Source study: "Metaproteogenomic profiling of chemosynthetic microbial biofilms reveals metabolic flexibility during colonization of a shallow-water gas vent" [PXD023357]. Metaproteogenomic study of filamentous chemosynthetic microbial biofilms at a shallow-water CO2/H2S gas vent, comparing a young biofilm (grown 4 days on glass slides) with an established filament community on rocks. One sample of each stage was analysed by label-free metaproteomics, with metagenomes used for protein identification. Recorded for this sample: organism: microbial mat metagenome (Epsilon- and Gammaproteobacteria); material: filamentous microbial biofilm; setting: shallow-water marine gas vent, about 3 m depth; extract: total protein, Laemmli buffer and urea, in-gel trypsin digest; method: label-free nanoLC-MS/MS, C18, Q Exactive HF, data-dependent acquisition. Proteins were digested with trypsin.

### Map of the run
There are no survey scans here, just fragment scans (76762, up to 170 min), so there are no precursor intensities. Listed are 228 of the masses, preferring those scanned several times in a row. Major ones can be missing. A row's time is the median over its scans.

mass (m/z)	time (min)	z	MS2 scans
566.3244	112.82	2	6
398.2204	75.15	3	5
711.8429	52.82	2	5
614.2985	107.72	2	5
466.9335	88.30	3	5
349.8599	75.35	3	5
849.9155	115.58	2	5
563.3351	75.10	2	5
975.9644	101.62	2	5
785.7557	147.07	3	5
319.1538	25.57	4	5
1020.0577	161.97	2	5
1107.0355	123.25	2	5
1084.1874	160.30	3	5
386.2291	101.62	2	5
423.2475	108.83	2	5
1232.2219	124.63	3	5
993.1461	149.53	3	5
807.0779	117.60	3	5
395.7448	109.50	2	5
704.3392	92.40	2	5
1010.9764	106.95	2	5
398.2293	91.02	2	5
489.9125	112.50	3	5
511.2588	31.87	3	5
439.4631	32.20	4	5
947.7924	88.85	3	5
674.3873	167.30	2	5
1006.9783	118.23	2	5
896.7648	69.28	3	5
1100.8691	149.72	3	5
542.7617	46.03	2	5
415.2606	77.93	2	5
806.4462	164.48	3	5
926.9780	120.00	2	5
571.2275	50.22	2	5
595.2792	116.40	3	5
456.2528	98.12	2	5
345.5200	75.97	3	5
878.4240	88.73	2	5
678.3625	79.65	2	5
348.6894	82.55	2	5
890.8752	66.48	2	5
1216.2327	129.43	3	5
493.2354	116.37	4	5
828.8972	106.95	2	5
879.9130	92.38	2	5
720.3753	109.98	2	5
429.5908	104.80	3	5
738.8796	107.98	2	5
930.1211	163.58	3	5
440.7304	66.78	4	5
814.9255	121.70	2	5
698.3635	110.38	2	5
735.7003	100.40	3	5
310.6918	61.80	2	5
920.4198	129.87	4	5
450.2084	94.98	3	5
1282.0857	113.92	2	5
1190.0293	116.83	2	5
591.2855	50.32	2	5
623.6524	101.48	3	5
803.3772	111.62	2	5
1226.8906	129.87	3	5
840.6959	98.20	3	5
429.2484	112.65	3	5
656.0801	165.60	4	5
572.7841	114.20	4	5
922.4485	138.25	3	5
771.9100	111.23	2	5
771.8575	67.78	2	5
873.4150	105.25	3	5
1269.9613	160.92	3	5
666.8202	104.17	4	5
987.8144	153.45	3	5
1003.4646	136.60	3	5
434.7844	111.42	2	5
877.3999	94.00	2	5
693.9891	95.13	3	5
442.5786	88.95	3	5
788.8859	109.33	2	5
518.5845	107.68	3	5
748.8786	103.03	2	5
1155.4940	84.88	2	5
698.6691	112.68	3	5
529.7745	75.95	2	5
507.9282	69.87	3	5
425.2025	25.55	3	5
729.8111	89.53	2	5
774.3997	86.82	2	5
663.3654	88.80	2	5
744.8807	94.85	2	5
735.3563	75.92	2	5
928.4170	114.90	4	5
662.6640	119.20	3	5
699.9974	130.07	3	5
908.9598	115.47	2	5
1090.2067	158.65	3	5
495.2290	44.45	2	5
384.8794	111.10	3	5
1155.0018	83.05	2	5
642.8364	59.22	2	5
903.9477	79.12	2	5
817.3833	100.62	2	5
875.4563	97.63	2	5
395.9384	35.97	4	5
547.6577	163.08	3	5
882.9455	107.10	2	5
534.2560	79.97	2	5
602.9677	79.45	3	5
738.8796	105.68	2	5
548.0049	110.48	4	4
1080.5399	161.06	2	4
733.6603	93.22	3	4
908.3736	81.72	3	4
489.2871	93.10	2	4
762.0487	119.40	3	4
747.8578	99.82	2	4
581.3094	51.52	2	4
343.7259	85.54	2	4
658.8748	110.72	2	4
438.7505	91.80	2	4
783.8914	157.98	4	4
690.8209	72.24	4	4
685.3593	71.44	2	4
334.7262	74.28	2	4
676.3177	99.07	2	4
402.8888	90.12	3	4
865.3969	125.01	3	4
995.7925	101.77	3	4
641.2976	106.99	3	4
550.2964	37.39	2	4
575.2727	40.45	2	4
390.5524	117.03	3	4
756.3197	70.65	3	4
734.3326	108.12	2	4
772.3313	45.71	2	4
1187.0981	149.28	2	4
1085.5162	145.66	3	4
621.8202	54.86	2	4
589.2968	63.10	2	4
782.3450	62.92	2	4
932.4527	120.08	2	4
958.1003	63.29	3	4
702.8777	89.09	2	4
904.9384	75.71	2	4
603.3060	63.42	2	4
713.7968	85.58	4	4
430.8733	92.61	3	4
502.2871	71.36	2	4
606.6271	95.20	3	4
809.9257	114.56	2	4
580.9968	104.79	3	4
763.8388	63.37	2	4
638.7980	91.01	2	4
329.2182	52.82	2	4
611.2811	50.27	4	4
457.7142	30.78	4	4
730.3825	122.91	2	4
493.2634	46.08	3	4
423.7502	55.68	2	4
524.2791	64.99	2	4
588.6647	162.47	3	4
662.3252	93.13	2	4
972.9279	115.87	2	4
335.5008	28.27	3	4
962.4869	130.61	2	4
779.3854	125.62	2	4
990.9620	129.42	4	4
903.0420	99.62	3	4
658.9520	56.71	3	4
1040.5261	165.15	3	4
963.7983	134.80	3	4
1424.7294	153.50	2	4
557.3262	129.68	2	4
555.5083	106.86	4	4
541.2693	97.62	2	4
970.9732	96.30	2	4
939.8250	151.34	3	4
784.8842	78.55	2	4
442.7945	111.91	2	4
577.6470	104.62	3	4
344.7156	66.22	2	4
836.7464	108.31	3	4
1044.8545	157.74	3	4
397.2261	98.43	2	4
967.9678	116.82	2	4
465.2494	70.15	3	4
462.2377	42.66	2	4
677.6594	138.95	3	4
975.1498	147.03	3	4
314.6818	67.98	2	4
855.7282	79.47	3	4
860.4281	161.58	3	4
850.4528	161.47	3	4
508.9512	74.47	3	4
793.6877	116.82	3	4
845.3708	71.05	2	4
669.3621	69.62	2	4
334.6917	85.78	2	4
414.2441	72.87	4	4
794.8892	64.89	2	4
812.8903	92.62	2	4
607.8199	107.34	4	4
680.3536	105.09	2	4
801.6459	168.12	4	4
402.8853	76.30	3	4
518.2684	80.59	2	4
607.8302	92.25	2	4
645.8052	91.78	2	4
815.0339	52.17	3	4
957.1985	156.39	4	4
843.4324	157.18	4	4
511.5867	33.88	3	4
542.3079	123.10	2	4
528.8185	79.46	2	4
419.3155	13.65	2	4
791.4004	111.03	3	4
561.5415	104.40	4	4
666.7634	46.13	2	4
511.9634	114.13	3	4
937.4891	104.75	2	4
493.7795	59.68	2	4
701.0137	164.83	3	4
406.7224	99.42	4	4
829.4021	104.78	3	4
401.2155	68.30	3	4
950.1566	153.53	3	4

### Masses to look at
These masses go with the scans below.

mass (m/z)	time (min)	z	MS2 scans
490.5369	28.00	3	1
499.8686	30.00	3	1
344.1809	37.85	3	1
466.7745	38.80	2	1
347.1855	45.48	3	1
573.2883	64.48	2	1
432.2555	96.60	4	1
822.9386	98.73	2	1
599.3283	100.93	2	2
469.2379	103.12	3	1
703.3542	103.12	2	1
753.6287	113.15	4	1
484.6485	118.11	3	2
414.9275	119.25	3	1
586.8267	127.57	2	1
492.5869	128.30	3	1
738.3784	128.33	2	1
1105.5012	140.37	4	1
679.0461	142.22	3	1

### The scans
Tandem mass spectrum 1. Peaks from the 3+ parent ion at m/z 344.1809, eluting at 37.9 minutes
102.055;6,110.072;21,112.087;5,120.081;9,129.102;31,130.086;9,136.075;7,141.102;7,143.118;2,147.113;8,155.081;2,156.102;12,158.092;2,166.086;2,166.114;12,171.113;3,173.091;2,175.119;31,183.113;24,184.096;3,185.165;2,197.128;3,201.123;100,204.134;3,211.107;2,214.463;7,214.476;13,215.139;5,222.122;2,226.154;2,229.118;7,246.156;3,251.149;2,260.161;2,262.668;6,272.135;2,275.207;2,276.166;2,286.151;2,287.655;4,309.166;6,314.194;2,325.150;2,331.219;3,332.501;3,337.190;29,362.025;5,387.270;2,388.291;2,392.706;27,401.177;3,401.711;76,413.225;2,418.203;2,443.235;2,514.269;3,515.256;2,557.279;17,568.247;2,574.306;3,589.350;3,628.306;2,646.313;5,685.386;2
Top candidate: DIEVNERR
Confidence: 85%
Fragment ions: 175.119 -> y1, 331.219 -> y2, 166.114 -> y2^2, 574.306 -> y4, 287.655 -> y4^2, 337.190 -> y5^2, 401.711 -> y6^2, 229.118 -> b2, 158.092 -> y1-17, 314.194 -> y2-17, 443.235 -> y3-17, 222.122 -> y3-17^2, 557.279 -> y4-17, 392.706 -> y6-18^2, 211.107 -> b2-18, 201.123 -> a2, 286.151 -> int(ER), 102.055 -> immonium E, 112.087 -> immonium R-17

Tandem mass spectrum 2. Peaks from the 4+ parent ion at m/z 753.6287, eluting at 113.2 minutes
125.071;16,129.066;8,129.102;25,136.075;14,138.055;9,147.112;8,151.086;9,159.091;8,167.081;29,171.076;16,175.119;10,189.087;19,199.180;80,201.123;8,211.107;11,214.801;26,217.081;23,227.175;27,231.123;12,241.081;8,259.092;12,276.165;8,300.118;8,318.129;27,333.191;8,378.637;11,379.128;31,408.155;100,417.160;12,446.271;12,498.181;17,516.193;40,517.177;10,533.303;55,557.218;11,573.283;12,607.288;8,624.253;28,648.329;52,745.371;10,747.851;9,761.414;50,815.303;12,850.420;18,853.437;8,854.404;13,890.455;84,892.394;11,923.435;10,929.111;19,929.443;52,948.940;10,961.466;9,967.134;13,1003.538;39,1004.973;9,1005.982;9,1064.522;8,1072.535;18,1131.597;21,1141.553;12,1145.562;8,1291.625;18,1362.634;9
Top candidate: ILSC(+57.02)EKHPDADKLNVC(+57.02)QIETN(+0.98)IGTVR
Confidence: 80%
Fragment ions: 175.119 -> y1, 761.414 -> y7, 890.455 -> y8, 1003.538 -> y9, 1131.597 -> y10, 1291.625 -> y11, 1072.535 -> y19^2, 929.111 -> y24^3, 227.175 -> b2, 1004.973 -> b17^2, 850.420 -> b7-18, 745.371 -> b13-18^2, 199.180 -> a2, 929.443 -> y24^3 iso1

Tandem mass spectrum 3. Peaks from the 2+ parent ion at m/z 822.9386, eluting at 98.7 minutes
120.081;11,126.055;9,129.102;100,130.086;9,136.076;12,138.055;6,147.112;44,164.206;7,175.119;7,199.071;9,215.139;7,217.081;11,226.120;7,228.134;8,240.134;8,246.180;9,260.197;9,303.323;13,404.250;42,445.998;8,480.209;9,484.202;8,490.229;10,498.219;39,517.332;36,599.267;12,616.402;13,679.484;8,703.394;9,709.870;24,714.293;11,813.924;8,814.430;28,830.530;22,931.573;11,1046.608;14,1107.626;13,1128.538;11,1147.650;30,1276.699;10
Top candidate: (-17.03)-QEKETDTTLVIGTVK
Confidence: 99%
Fragment ions: 147.112 -> y1, 246.180 -> y2, 404.250 -> y4, 517.332 -> y5, 616.402 -> y6, 830.530 -> y8, 931.573 -> y9, 1046.608 -> y10, 1147.650 -> y11, 1276.699 -> y12, 498.219 -> b4, 599.267 -> b5, 714.293 -> b6, 1128.538 -> b10, 129.102 -> y1-18, 130.086 -> y1-17, 480.209 -> b4-18, 813.924 -> precursor-18^2, 814.430 -> precursor-17^2, 199.071 -> int(TD-18), 215.139 -> int(TL), 217.081 -> int(TD)

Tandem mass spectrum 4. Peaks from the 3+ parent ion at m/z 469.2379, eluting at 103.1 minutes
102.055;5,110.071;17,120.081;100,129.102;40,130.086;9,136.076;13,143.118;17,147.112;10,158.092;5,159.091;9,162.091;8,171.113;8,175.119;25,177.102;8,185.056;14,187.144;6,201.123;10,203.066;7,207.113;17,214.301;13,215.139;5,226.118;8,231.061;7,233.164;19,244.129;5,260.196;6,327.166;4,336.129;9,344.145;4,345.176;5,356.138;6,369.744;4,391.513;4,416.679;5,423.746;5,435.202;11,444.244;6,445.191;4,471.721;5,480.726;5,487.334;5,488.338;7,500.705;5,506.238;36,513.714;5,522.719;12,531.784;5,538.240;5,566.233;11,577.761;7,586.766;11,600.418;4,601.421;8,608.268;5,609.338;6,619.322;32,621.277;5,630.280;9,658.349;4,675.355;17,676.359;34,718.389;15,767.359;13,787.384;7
Top candidate: DDITDKVIAMER
Confidence: 99%
Fragment ions: 175.119 -> y1, 435.202 -> y3, 506.238 -> y4, 619.322 -> y5, 718.389 -> y6, 423.746 -> y7^2, 531.784 -> y9^2, 231.061 -> b2, 344.145 -> b3, 445.191 -> b4, 787.384 -> b7, 158.092 -> y1-17, 203.066 -> a2, 327.166 -> int(TDK-18), 345.176 -> int(TDK), 444.244 -> int(TDKV), 102.055 -> immonium E

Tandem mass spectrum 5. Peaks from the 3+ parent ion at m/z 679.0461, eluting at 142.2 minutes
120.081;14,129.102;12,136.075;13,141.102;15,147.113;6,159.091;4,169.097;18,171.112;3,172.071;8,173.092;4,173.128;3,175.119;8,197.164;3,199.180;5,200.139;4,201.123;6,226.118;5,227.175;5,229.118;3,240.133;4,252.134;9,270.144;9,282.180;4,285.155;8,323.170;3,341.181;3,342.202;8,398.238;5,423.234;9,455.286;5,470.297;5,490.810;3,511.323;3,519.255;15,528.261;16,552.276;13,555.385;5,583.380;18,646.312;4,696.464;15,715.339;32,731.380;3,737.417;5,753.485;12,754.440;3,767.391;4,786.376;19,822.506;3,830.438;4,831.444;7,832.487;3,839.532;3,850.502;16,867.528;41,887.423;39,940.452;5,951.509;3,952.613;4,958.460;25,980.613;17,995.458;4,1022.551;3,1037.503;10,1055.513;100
Top candidate: KIDILIGNIPATAYETFR
Confidence: 99%
Fragment ions: 175.119 -> y1, 423.234 -> y3, 552.276 -> y4, 715.339 -> y5, 786.376 -> y6, 887.423 -> y7, 958.460 -> y8, 1055.513 -> y9, 528.261 -> y9^2, 470.297 -> b4, 583.380 -> b5, 696.464 -> b6, 753.485 -> b7, 867.528 -> b8, 980.613 -> b9, 490.810 -> b9^2, 940.452 -> y8-18, 1037.503 -> y9-18, 519.255 -> y9-18^2, 831.444 -> y15-17^2, 850.502 -> b8-17, 555.385 -> a5, 839.532 -> a8, 952.613 -> a9, 141.102 -> int(PA-28), 169.097 -> int(PA), 171.112 -> int(IG), 172.071 -> int(GN), 173.092 -> int(AT), 199.180 -> int(IL-28), 201.123 -> int(ID-28), 227.175 -> int(IL), 229.118 -> int(ID), 252.134 -> int(PAT-18), 270.144 -> int(PAT), 282.180 -> int(IPA), 285.155 -> int(IGN), 341.181 -> int(PATA), 342.202 -> int(IDI), 398.238 -> int(LIGN), 455.286 -> int(IDIL), 120.081 -> immonium F, 136.075 -> immonium Y

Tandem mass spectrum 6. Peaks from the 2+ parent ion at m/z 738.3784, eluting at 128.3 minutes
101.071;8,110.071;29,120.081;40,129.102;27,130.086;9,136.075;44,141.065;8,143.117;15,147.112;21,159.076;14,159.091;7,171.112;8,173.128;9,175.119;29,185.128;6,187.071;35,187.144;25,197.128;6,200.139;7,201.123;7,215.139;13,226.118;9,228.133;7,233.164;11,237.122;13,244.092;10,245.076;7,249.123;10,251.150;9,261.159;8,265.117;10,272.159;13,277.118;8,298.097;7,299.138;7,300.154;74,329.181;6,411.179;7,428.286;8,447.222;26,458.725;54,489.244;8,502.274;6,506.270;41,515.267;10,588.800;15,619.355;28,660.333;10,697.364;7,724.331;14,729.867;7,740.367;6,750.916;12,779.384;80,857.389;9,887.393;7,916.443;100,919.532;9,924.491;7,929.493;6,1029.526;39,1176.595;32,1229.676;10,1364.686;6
Top candidate: DAIFLHC(+57.02)LPAYR
Confidence: 99%
Fragment ions: 175.119 -> y1, 506.270 -> y4, 619.355 -> y5, 779.384 -> y6, 916.443 -> y7, 458.725 -> y7^2, 1029.526 -> y8, 515.267 -> y8^2, 1176.595 -> y9, 588.800 -> y9^2, 187.071 -> b2, 300.154 -> b3, 447.222 -> b4, 697.364 -> b6, 857.389 -> b7, 489.244 -> y4-17, 159.076 -> a2, 272.159 -> a3, 729.867 -> precursor-17^2, 185.128 -> int(AI), 233.164 -> int(IF-28), 251.150 -> int(LH), 261.159 -> int(IF), 298.097 -> int(HC(+57.02)), 411.179 -> int(LHC(+57.02)), 110.071 -> immonium H, 120.081 -> immonium F, 136.075 -> immonium Y

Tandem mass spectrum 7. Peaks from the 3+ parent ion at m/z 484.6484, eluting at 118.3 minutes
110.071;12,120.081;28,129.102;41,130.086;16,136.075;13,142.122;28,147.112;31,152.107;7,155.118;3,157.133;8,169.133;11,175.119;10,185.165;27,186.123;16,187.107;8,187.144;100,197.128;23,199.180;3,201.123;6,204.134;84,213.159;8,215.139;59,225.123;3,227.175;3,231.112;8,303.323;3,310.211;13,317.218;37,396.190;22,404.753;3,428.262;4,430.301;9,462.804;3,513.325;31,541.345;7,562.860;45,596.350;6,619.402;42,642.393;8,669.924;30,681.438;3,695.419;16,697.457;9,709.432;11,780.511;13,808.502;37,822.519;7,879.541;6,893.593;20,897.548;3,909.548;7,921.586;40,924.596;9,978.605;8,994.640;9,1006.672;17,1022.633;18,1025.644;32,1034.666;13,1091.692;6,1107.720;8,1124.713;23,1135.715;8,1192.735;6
Top candidate: ITIVTARPGIIIGK
Confidence: 99%
Fragment ions: 147.112 -> y1, 204.134 -> y2, 317.218 -> y3, 430.301 -> y4, 697.457 -> y7, 924.596 -> y9, 462.804 -> y9^2, 1025.644 -> y10, 513.325 -> y10^2, 1124.713 -> y11, 562.860 -> y11^2, 619.402 -> y12^2, 669.924 -> y13^2, 215.139 -> b2, 909.548 -> b9, 1022.633 -> b10, 1135.715 -> b11, 129.102 -> y1-18, 130.086 -> y1-17, 186.123 -> y2-18, 187.107 -> y2-17, 197.128 -> b2-18, 310.211 -> b3-18, 187.144 -> a2, 994.640 -> a10, 1107.720 -> a11, 185.165 -> int(IV-28), 199.180 -> int(II-28), 201.123 -> int(VT), 213.159 -> int(IV), 227.175 -> int(II), 428.262 -> int(VTAR)

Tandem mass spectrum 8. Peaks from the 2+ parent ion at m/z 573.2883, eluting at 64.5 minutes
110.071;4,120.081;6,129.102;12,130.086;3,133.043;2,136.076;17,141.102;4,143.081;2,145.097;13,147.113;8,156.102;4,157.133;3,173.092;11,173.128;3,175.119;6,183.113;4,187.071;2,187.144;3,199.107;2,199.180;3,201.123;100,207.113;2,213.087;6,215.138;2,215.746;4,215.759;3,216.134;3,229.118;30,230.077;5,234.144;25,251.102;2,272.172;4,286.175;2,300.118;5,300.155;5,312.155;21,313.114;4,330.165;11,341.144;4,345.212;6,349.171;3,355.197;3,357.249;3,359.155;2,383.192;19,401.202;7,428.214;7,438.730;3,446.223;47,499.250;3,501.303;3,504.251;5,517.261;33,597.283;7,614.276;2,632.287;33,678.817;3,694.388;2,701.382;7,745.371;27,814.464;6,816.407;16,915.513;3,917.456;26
Top candidate: DITAIDAPDSK
Confidence: 99%
Fragment ions: 147.113 -> y1, 234.144 -> y2, 349.171 -> y3, 446.223 -> y4, 517.261 -> y5, 632.287 -> y6, 745.371 -> y7, 816.407 -> y8, 917.456 -> y9, 229.118 -> b2, 330.165 -> b3, 401.202 -> b4, 129.102 -> y1-18, 130.086 -> y1-17, 216.134 -> y2-18, 428.214 -> y4-18, 499.250 -> y5-18, 614.276 -> y6-18, 312.155 -> b3-18, 383.192 -> b4-18, 201.123 -> a2, 145.097 -> int(TA-28), 173.092 -> int(TA), 187.071 -> int(DA), 187.144 -> int(IT-28), 213.087 -> int(PD), 215.138 -> int(IT), 286.175 -> int(ITA), 300.118 -> int(PDS), 300.155 -> int(AID)

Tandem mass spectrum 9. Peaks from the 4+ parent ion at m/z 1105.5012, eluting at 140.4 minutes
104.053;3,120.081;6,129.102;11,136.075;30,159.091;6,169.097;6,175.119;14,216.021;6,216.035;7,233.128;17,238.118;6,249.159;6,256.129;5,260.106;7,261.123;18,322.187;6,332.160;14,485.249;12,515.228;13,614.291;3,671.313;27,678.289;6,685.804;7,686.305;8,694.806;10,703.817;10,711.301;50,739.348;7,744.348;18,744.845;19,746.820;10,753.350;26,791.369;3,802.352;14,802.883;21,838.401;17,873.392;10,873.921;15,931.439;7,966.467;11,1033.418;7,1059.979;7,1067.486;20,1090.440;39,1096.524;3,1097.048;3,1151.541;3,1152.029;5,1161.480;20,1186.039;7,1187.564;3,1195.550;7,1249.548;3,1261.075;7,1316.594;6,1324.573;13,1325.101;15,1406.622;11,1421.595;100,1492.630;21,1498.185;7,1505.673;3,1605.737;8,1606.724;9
Top candidate: none found

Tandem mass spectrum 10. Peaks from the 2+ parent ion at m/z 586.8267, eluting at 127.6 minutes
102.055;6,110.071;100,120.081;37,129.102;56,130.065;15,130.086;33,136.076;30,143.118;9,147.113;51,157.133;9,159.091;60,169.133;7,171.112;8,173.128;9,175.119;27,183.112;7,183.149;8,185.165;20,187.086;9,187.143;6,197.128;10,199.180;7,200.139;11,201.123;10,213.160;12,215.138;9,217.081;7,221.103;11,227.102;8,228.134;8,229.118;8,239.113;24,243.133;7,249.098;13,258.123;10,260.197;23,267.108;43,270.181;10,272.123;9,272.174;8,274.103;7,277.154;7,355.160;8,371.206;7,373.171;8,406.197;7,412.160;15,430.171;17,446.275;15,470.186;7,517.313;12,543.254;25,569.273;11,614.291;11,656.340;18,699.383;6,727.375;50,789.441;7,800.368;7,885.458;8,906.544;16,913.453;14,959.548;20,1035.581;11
Top candidate: HEYLIAWIK
Confidence: 99%
Fragment ions: 147.113 -> y1, 260.197 -> y2, 446.275 -> y3, 517.313 -> y4, 906.544 -> y7, 1035.581 -> y8, 267.108 -> b2, 430.171 -> b3, 543.254 -> b4, 656.340 -> b5, 727.375 -> b6, 913.453 -> b7, 129.102 -> y1-18, 130.086 -> y1-17, 249.098 -> b2-18, 412.160 -> b3-18, 239.113 -> a2, 699.383 -> a6, 885.458 -> a7, 258.123 -> int(AW), 277.154 -> int(YL), 371.206 -> int(IAW), 406.197 -> int(EYL), 102.055 -> immonium E, 110.071 -> immonium H, 136.076 -> immonium Y, 159.091 -> immonium W

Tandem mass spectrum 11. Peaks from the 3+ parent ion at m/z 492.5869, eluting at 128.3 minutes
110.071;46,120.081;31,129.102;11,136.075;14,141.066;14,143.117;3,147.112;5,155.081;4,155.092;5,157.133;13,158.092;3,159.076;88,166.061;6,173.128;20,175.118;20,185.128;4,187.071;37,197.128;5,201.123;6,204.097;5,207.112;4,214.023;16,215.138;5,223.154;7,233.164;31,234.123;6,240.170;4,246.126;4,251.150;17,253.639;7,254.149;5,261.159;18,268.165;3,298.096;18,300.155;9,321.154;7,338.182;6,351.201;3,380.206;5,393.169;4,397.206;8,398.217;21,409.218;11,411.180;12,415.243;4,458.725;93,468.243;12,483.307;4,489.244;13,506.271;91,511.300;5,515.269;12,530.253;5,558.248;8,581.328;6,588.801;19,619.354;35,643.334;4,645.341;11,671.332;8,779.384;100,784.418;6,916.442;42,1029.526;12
The same neutral mass as scan 6, in a different charge state and at about the same time. Shared peaks include scan 6's y4, y5, y6, y7, y7^2, y8, y8^2 and y9^2.
Top candidate: DAIFLHC(+57.02)LPAYR
Confidence: 99%
Fragment ions: 175.118 -> y1, 338.182 -> y2, 409.218 -> y3, 506.271 -> y4, 253.639 -> y4^2, 619.354 -> y5, 779.384 -> y6, 916.442 -> y7, 458.725 -> y7^2, 1029.526 -> y8, 515.269 -> y8^2, 588.801 -> y9^2, 645.341 -> y10^2, 187.071 -> b2, 300.155 -> b3, 158.092 -> y1-17, 321.154 -> y2-17, 489.244 -> y4-17, 159.076 -> a2, 157.133 -> int(AI-28), 185.128 -> int(AI), 223.154 -> int(LH-28), 233.164 -> int(IF-28), 251.150 -> int(LH), 261.159 -> int(IF), 298.096 -> int(HC(+57.02)), 398.217 -> int(FLH), 411.180 -> int(LHC(+57.02)), 511.300 -> int(IFLH), 558.248 -> int(FLHC(+57.02)), 110.071 -> immonium H, 120.081 -> immonium F, 136.075 -> immonium Y

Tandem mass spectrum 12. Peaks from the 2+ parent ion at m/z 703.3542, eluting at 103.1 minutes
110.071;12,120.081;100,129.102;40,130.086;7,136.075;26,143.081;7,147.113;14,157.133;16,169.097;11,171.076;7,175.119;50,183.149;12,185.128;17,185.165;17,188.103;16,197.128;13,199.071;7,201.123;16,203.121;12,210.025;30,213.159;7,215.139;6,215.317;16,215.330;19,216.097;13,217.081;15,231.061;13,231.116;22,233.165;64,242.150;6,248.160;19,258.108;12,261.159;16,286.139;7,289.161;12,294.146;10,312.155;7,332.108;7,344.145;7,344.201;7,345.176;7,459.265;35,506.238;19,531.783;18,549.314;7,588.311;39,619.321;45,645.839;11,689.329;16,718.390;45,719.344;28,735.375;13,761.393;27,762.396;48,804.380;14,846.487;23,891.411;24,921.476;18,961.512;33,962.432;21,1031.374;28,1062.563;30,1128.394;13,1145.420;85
The same neutral mass as scan 4, in a different charge state and at about the same time. The peaks in common include scan 4's b2, b3, y1, y4, y5, y6 and y9^2.
Top candidate: DDITDKVIAMER
Confidence: 99%
Fragment ions: 175.119 -> y1, 506.238 -> y4, 619.321 -> y5, 718.390 -> y6, 846.487 -> y7, 961.512 -> y8, 1062.563 -> y9, 531.783 -> y9^2, 645.839 -> y11^2, 231.061 -> b2, 344.145 -> b3, 345.176 -> int(TDK)

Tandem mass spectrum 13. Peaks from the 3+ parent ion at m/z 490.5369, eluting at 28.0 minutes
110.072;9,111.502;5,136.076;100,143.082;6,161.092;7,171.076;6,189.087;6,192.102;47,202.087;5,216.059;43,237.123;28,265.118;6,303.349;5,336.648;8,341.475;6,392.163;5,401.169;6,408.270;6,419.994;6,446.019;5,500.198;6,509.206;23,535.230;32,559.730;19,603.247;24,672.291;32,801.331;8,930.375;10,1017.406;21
Top candidate: YTSTSEEHAC(+57.02)ER
Confidence: 99%
Fragment ions: 535.230 -> y4, 672.291 -> y5, 336.648 -> y5^2, 801.331 -> y6, 401.169 -> y6^2, 930.375 -> y7, 1017.406 -> y8, 509.206 -> y8^2, 559.730 -> y9^2, 603.247 -> y10^2, 265.118 -> b2, 392.163 -> y6-18^2, 500.198 -> y8-18^2, 237.123 -> a2, 161.092 -> int(TS-28), 171.076 -> int(TS-18), 189.087 -> int(TS), 110.072 -> immonium H, 136.076 -> immonium Y

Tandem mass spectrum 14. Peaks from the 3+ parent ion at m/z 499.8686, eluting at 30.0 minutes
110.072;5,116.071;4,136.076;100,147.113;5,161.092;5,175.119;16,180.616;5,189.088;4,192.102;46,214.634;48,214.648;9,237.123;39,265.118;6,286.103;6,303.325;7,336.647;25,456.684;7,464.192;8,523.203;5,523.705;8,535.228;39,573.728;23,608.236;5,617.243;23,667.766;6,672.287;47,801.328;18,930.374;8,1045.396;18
Compared with scan 13, this peptide measures about 28.00 Da heavier. Recurring here: that scan's b2, y4, y5, y5^2, y6 and y7. Moved by the same mass, divided by the ion's charge: that scan's y8 to 1045.396, y8^2 to 523.203, y9^2 to 573.728, y10^2 to 617.243.
Top candidate: YTSTS(+27.99)EEHAC(+57.02)ER
Confidence: 90%
Fragment ions: 175.119 -> y1, 464.192 -> y3, 535.228 -> y4, 672.287 -> y5, 336.647 -> y5^2, 801.328 -> y6, 930.374 -> y7, 1045.396 -> y8, 523.203 -> y8^2, 573.728 -> y9^2, 617.243 -> y10^2, 667.766 -> y11^2, 265.118 -> b2, 456.684 -> y7-18^2, 608.236 -> y10-18^2, 237.123 -> a2, 161.092 -> int(TS-28), 189.088 -> int(TS), 110.072 -> immonium H, 136.076 -> immonium Y

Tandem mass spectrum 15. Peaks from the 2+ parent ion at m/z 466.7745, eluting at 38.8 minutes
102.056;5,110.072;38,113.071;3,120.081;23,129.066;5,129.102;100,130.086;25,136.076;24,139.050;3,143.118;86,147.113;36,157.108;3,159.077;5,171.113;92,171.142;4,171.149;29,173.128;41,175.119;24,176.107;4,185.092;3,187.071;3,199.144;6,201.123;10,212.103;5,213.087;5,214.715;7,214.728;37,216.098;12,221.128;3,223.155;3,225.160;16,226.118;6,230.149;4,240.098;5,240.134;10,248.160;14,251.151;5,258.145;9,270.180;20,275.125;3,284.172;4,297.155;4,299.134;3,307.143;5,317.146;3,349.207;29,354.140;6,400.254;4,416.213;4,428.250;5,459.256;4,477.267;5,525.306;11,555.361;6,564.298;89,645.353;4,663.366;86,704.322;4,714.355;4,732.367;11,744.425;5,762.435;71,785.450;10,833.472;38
Top candidate: VAVVSQTTK
Confidence: 99%
Fragment ions: 147.113 -> y1, 248.160 -> y2, 349.207 -> y3, 477.267 -> y4, 564.298 -> y5, 663.366 -> y6, 762.435 -> y7, 833.472 -> y8, 171.113 -> b2, 270.180 -> b3, 129.102 -> y1-18, 130.086 -> y1-17, 230.149 -> y2-18, 459.256 -> y4-18, 645.353 -> y6-18, 744.425 -> y7-18, 143.118 -> a2, 171.149 -> int(VV-28), 199.144 -> int(VV), 216.098 -> int(SQ), 299.134 -> int(SQT-18), 317.146 -> int(SQT), 416.213 -> int(VSQT)

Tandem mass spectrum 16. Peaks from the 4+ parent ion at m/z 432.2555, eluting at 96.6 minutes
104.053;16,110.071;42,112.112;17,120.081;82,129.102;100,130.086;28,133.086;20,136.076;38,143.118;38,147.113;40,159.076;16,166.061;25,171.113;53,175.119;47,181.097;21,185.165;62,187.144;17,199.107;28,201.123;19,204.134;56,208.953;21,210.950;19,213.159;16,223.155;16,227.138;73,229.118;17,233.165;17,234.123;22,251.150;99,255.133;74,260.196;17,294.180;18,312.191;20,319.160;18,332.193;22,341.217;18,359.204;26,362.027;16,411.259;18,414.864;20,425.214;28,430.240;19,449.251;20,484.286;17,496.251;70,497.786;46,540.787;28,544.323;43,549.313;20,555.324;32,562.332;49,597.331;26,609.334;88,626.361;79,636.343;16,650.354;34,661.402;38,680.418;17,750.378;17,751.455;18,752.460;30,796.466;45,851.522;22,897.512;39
Top candidate: IHPTIVAPTGIAASHLK
Confidence: 99%
Fragment ions: 147.113 -> y1, 260.196 -> y2, 484.286 -> y4, 555.324 -> y5, 626.361 -> y6, 796.466 -> y8, 897.512 -> y9, 497.786 -> y10^2, 332.193 -> y10^3, 251.150 -> b2, 449.251 -> b4, 562.332 -> b5, 661.402 -> b6, 129.102 -> y1-18, 130.086 -> y1-17, 609.334 -> y6-17, 544.323 -> b5-18, 223.155 -> a2, 294.180 -> int(PTI-18), 312.191 -> int(PTI), 411.259 -> int(PTIV), 110.071 -> immonium H

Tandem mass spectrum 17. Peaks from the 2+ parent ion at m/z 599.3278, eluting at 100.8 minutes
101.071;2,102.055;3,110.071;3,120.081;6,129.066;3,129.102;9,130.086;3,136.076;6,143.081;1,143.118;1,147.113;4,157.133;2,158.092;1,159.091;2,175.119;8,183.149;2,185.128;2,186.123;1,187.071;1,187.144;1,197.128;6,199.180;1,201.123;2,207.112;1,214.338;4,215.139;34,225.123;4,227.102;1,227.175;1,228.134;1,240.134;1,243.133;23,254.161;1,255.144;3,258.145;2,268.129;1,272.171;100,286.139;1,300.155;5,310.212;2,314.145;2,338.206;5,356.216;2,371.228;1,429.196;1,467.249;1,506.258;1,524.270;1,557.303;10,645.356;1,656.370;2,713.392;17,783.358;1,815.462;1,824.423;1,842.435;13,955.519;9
Top candidate: unidentified

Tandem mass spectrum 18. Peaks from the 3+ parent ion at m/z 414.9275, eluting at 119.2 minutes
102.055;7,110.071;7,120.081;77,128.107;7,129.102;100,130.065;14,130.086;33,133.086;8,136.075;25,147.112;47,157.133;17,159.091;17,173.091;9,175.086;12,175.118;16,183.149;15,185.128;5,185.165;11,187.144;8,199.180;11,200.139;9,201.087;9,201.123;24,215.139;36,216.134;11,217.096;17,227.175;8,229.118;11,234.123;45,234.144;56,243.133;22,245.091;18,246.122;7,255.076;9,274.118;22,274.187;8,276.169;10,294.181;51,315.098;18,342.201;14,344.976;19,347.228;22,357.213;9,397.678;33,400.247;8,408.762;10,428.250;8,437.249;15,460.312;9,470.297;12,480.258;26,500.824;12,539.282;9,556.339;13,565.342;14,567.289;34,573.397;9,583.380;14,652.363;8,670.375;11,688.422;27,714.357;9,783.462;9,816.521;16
Top candidate: IEALKDILISK
Confidence: 99%
Fragment ions: 147.112 -> y1, 234.144 -> y2, 347.228 -> y3, 460.312 -> y4, 573.397 -> y5, 688.422 -> y6, 816.521 -> y7, 408.762 -> y7^2, 500.824 -> y9^2, 565.342 -> y10^2, 243.133 -> b2, 670.375 -> b6, 783.462 -> b7, 129.102 -> y1-18, 130.086 -> y1-17, 216.134 -> y2-18, 400.247 -> y7-17^2, 556.339 -> y10-18^2, 652.363 -> b6-18, 215.139 -> a2, 342.201 -> int(DIL), 357.213 -> int(LKD), 428.250 -> int(ALKD), 470.297 -> int(LKDI), 102.055 -> immonium E

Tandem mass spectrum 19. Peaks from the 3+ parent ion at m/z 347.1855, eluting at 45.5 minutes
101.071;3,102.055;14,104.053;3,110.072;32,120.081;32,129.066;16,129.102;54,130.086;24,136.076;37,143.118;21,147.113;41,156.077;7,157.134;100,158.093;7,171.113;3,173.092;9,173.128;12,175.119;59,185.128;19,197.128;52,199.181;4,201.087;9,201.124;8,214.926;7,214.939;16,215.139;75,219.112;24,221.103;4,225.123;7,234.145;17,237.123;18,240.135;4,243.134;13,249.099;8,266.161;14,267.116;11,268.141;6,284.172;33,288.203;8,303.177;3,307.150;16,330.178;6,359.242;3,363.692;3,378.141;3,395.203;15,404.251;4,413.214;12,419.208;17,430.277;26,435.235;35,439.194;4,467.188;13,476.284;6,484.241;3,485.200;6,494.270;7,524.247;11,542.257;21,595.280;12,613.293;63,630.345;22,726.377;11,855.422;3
Top candidate: AIEIAEEHK
Confidence: 99%
Fragment ions: 147.113 -> y1, 284.172 -> y2, 413.214 -> y3, 542.257 -> y4, 613.293 -> y5, 307.150 -> y5^2, 726.377 -> y6, 363.692 -> y6^2, 855.422 -> y7, 185.128 -> b2, 129.102 -> y1-18, 130.086 -> y1-17, 266.161 -> y2-18, 395.203 -> y3-18, 524.247 -> y4-18, 595.280 -> y5-18, 419.208 -> y7-18^2, 157.134 -> a2, 467.188 -> int(AEEH), 102.055 -> immonium E, 110.072 -> immonium H

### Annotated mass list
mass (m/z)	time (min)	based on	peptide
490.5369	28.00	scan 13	YTSTSEEHAC(+57.02)ER
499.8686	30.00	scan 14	YTSTS(+27.99)EEHAC(+57.02)ER
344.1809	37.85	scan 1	DIEVNERR
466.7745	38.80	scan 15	VAVVSQTTK
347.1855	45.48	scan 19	AIEIAEEHK
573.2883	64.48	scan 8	DITAIDAPDSK
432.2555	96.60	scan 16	IHPTIVAPTGIAASHLK
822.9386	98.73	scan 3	(-17.03)-QEKETDTTLVIGTVK
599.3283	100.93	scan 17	no label
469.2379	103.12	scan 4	DDITDKVIAMER
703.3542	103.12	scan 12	DDITDKVIAMER
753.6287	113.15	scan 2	ILSC(+57.02)EKHPDADKLNVC(+57.02)QIETN(+0.98)IGTVR (uncertain)
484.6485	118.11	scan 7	ITIVTARPGIIIGK
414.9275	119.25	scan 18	IEALKDILISK
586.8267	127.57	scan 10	HEYLIAWIK
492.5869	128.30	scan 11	DAIFLHC(+57.02)LPAYR
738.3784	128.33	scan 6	DAIFLHC(+57.02)LPAYR
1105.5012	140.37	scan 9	no label
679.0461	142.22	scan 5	KIDILIGNIPATAYETFR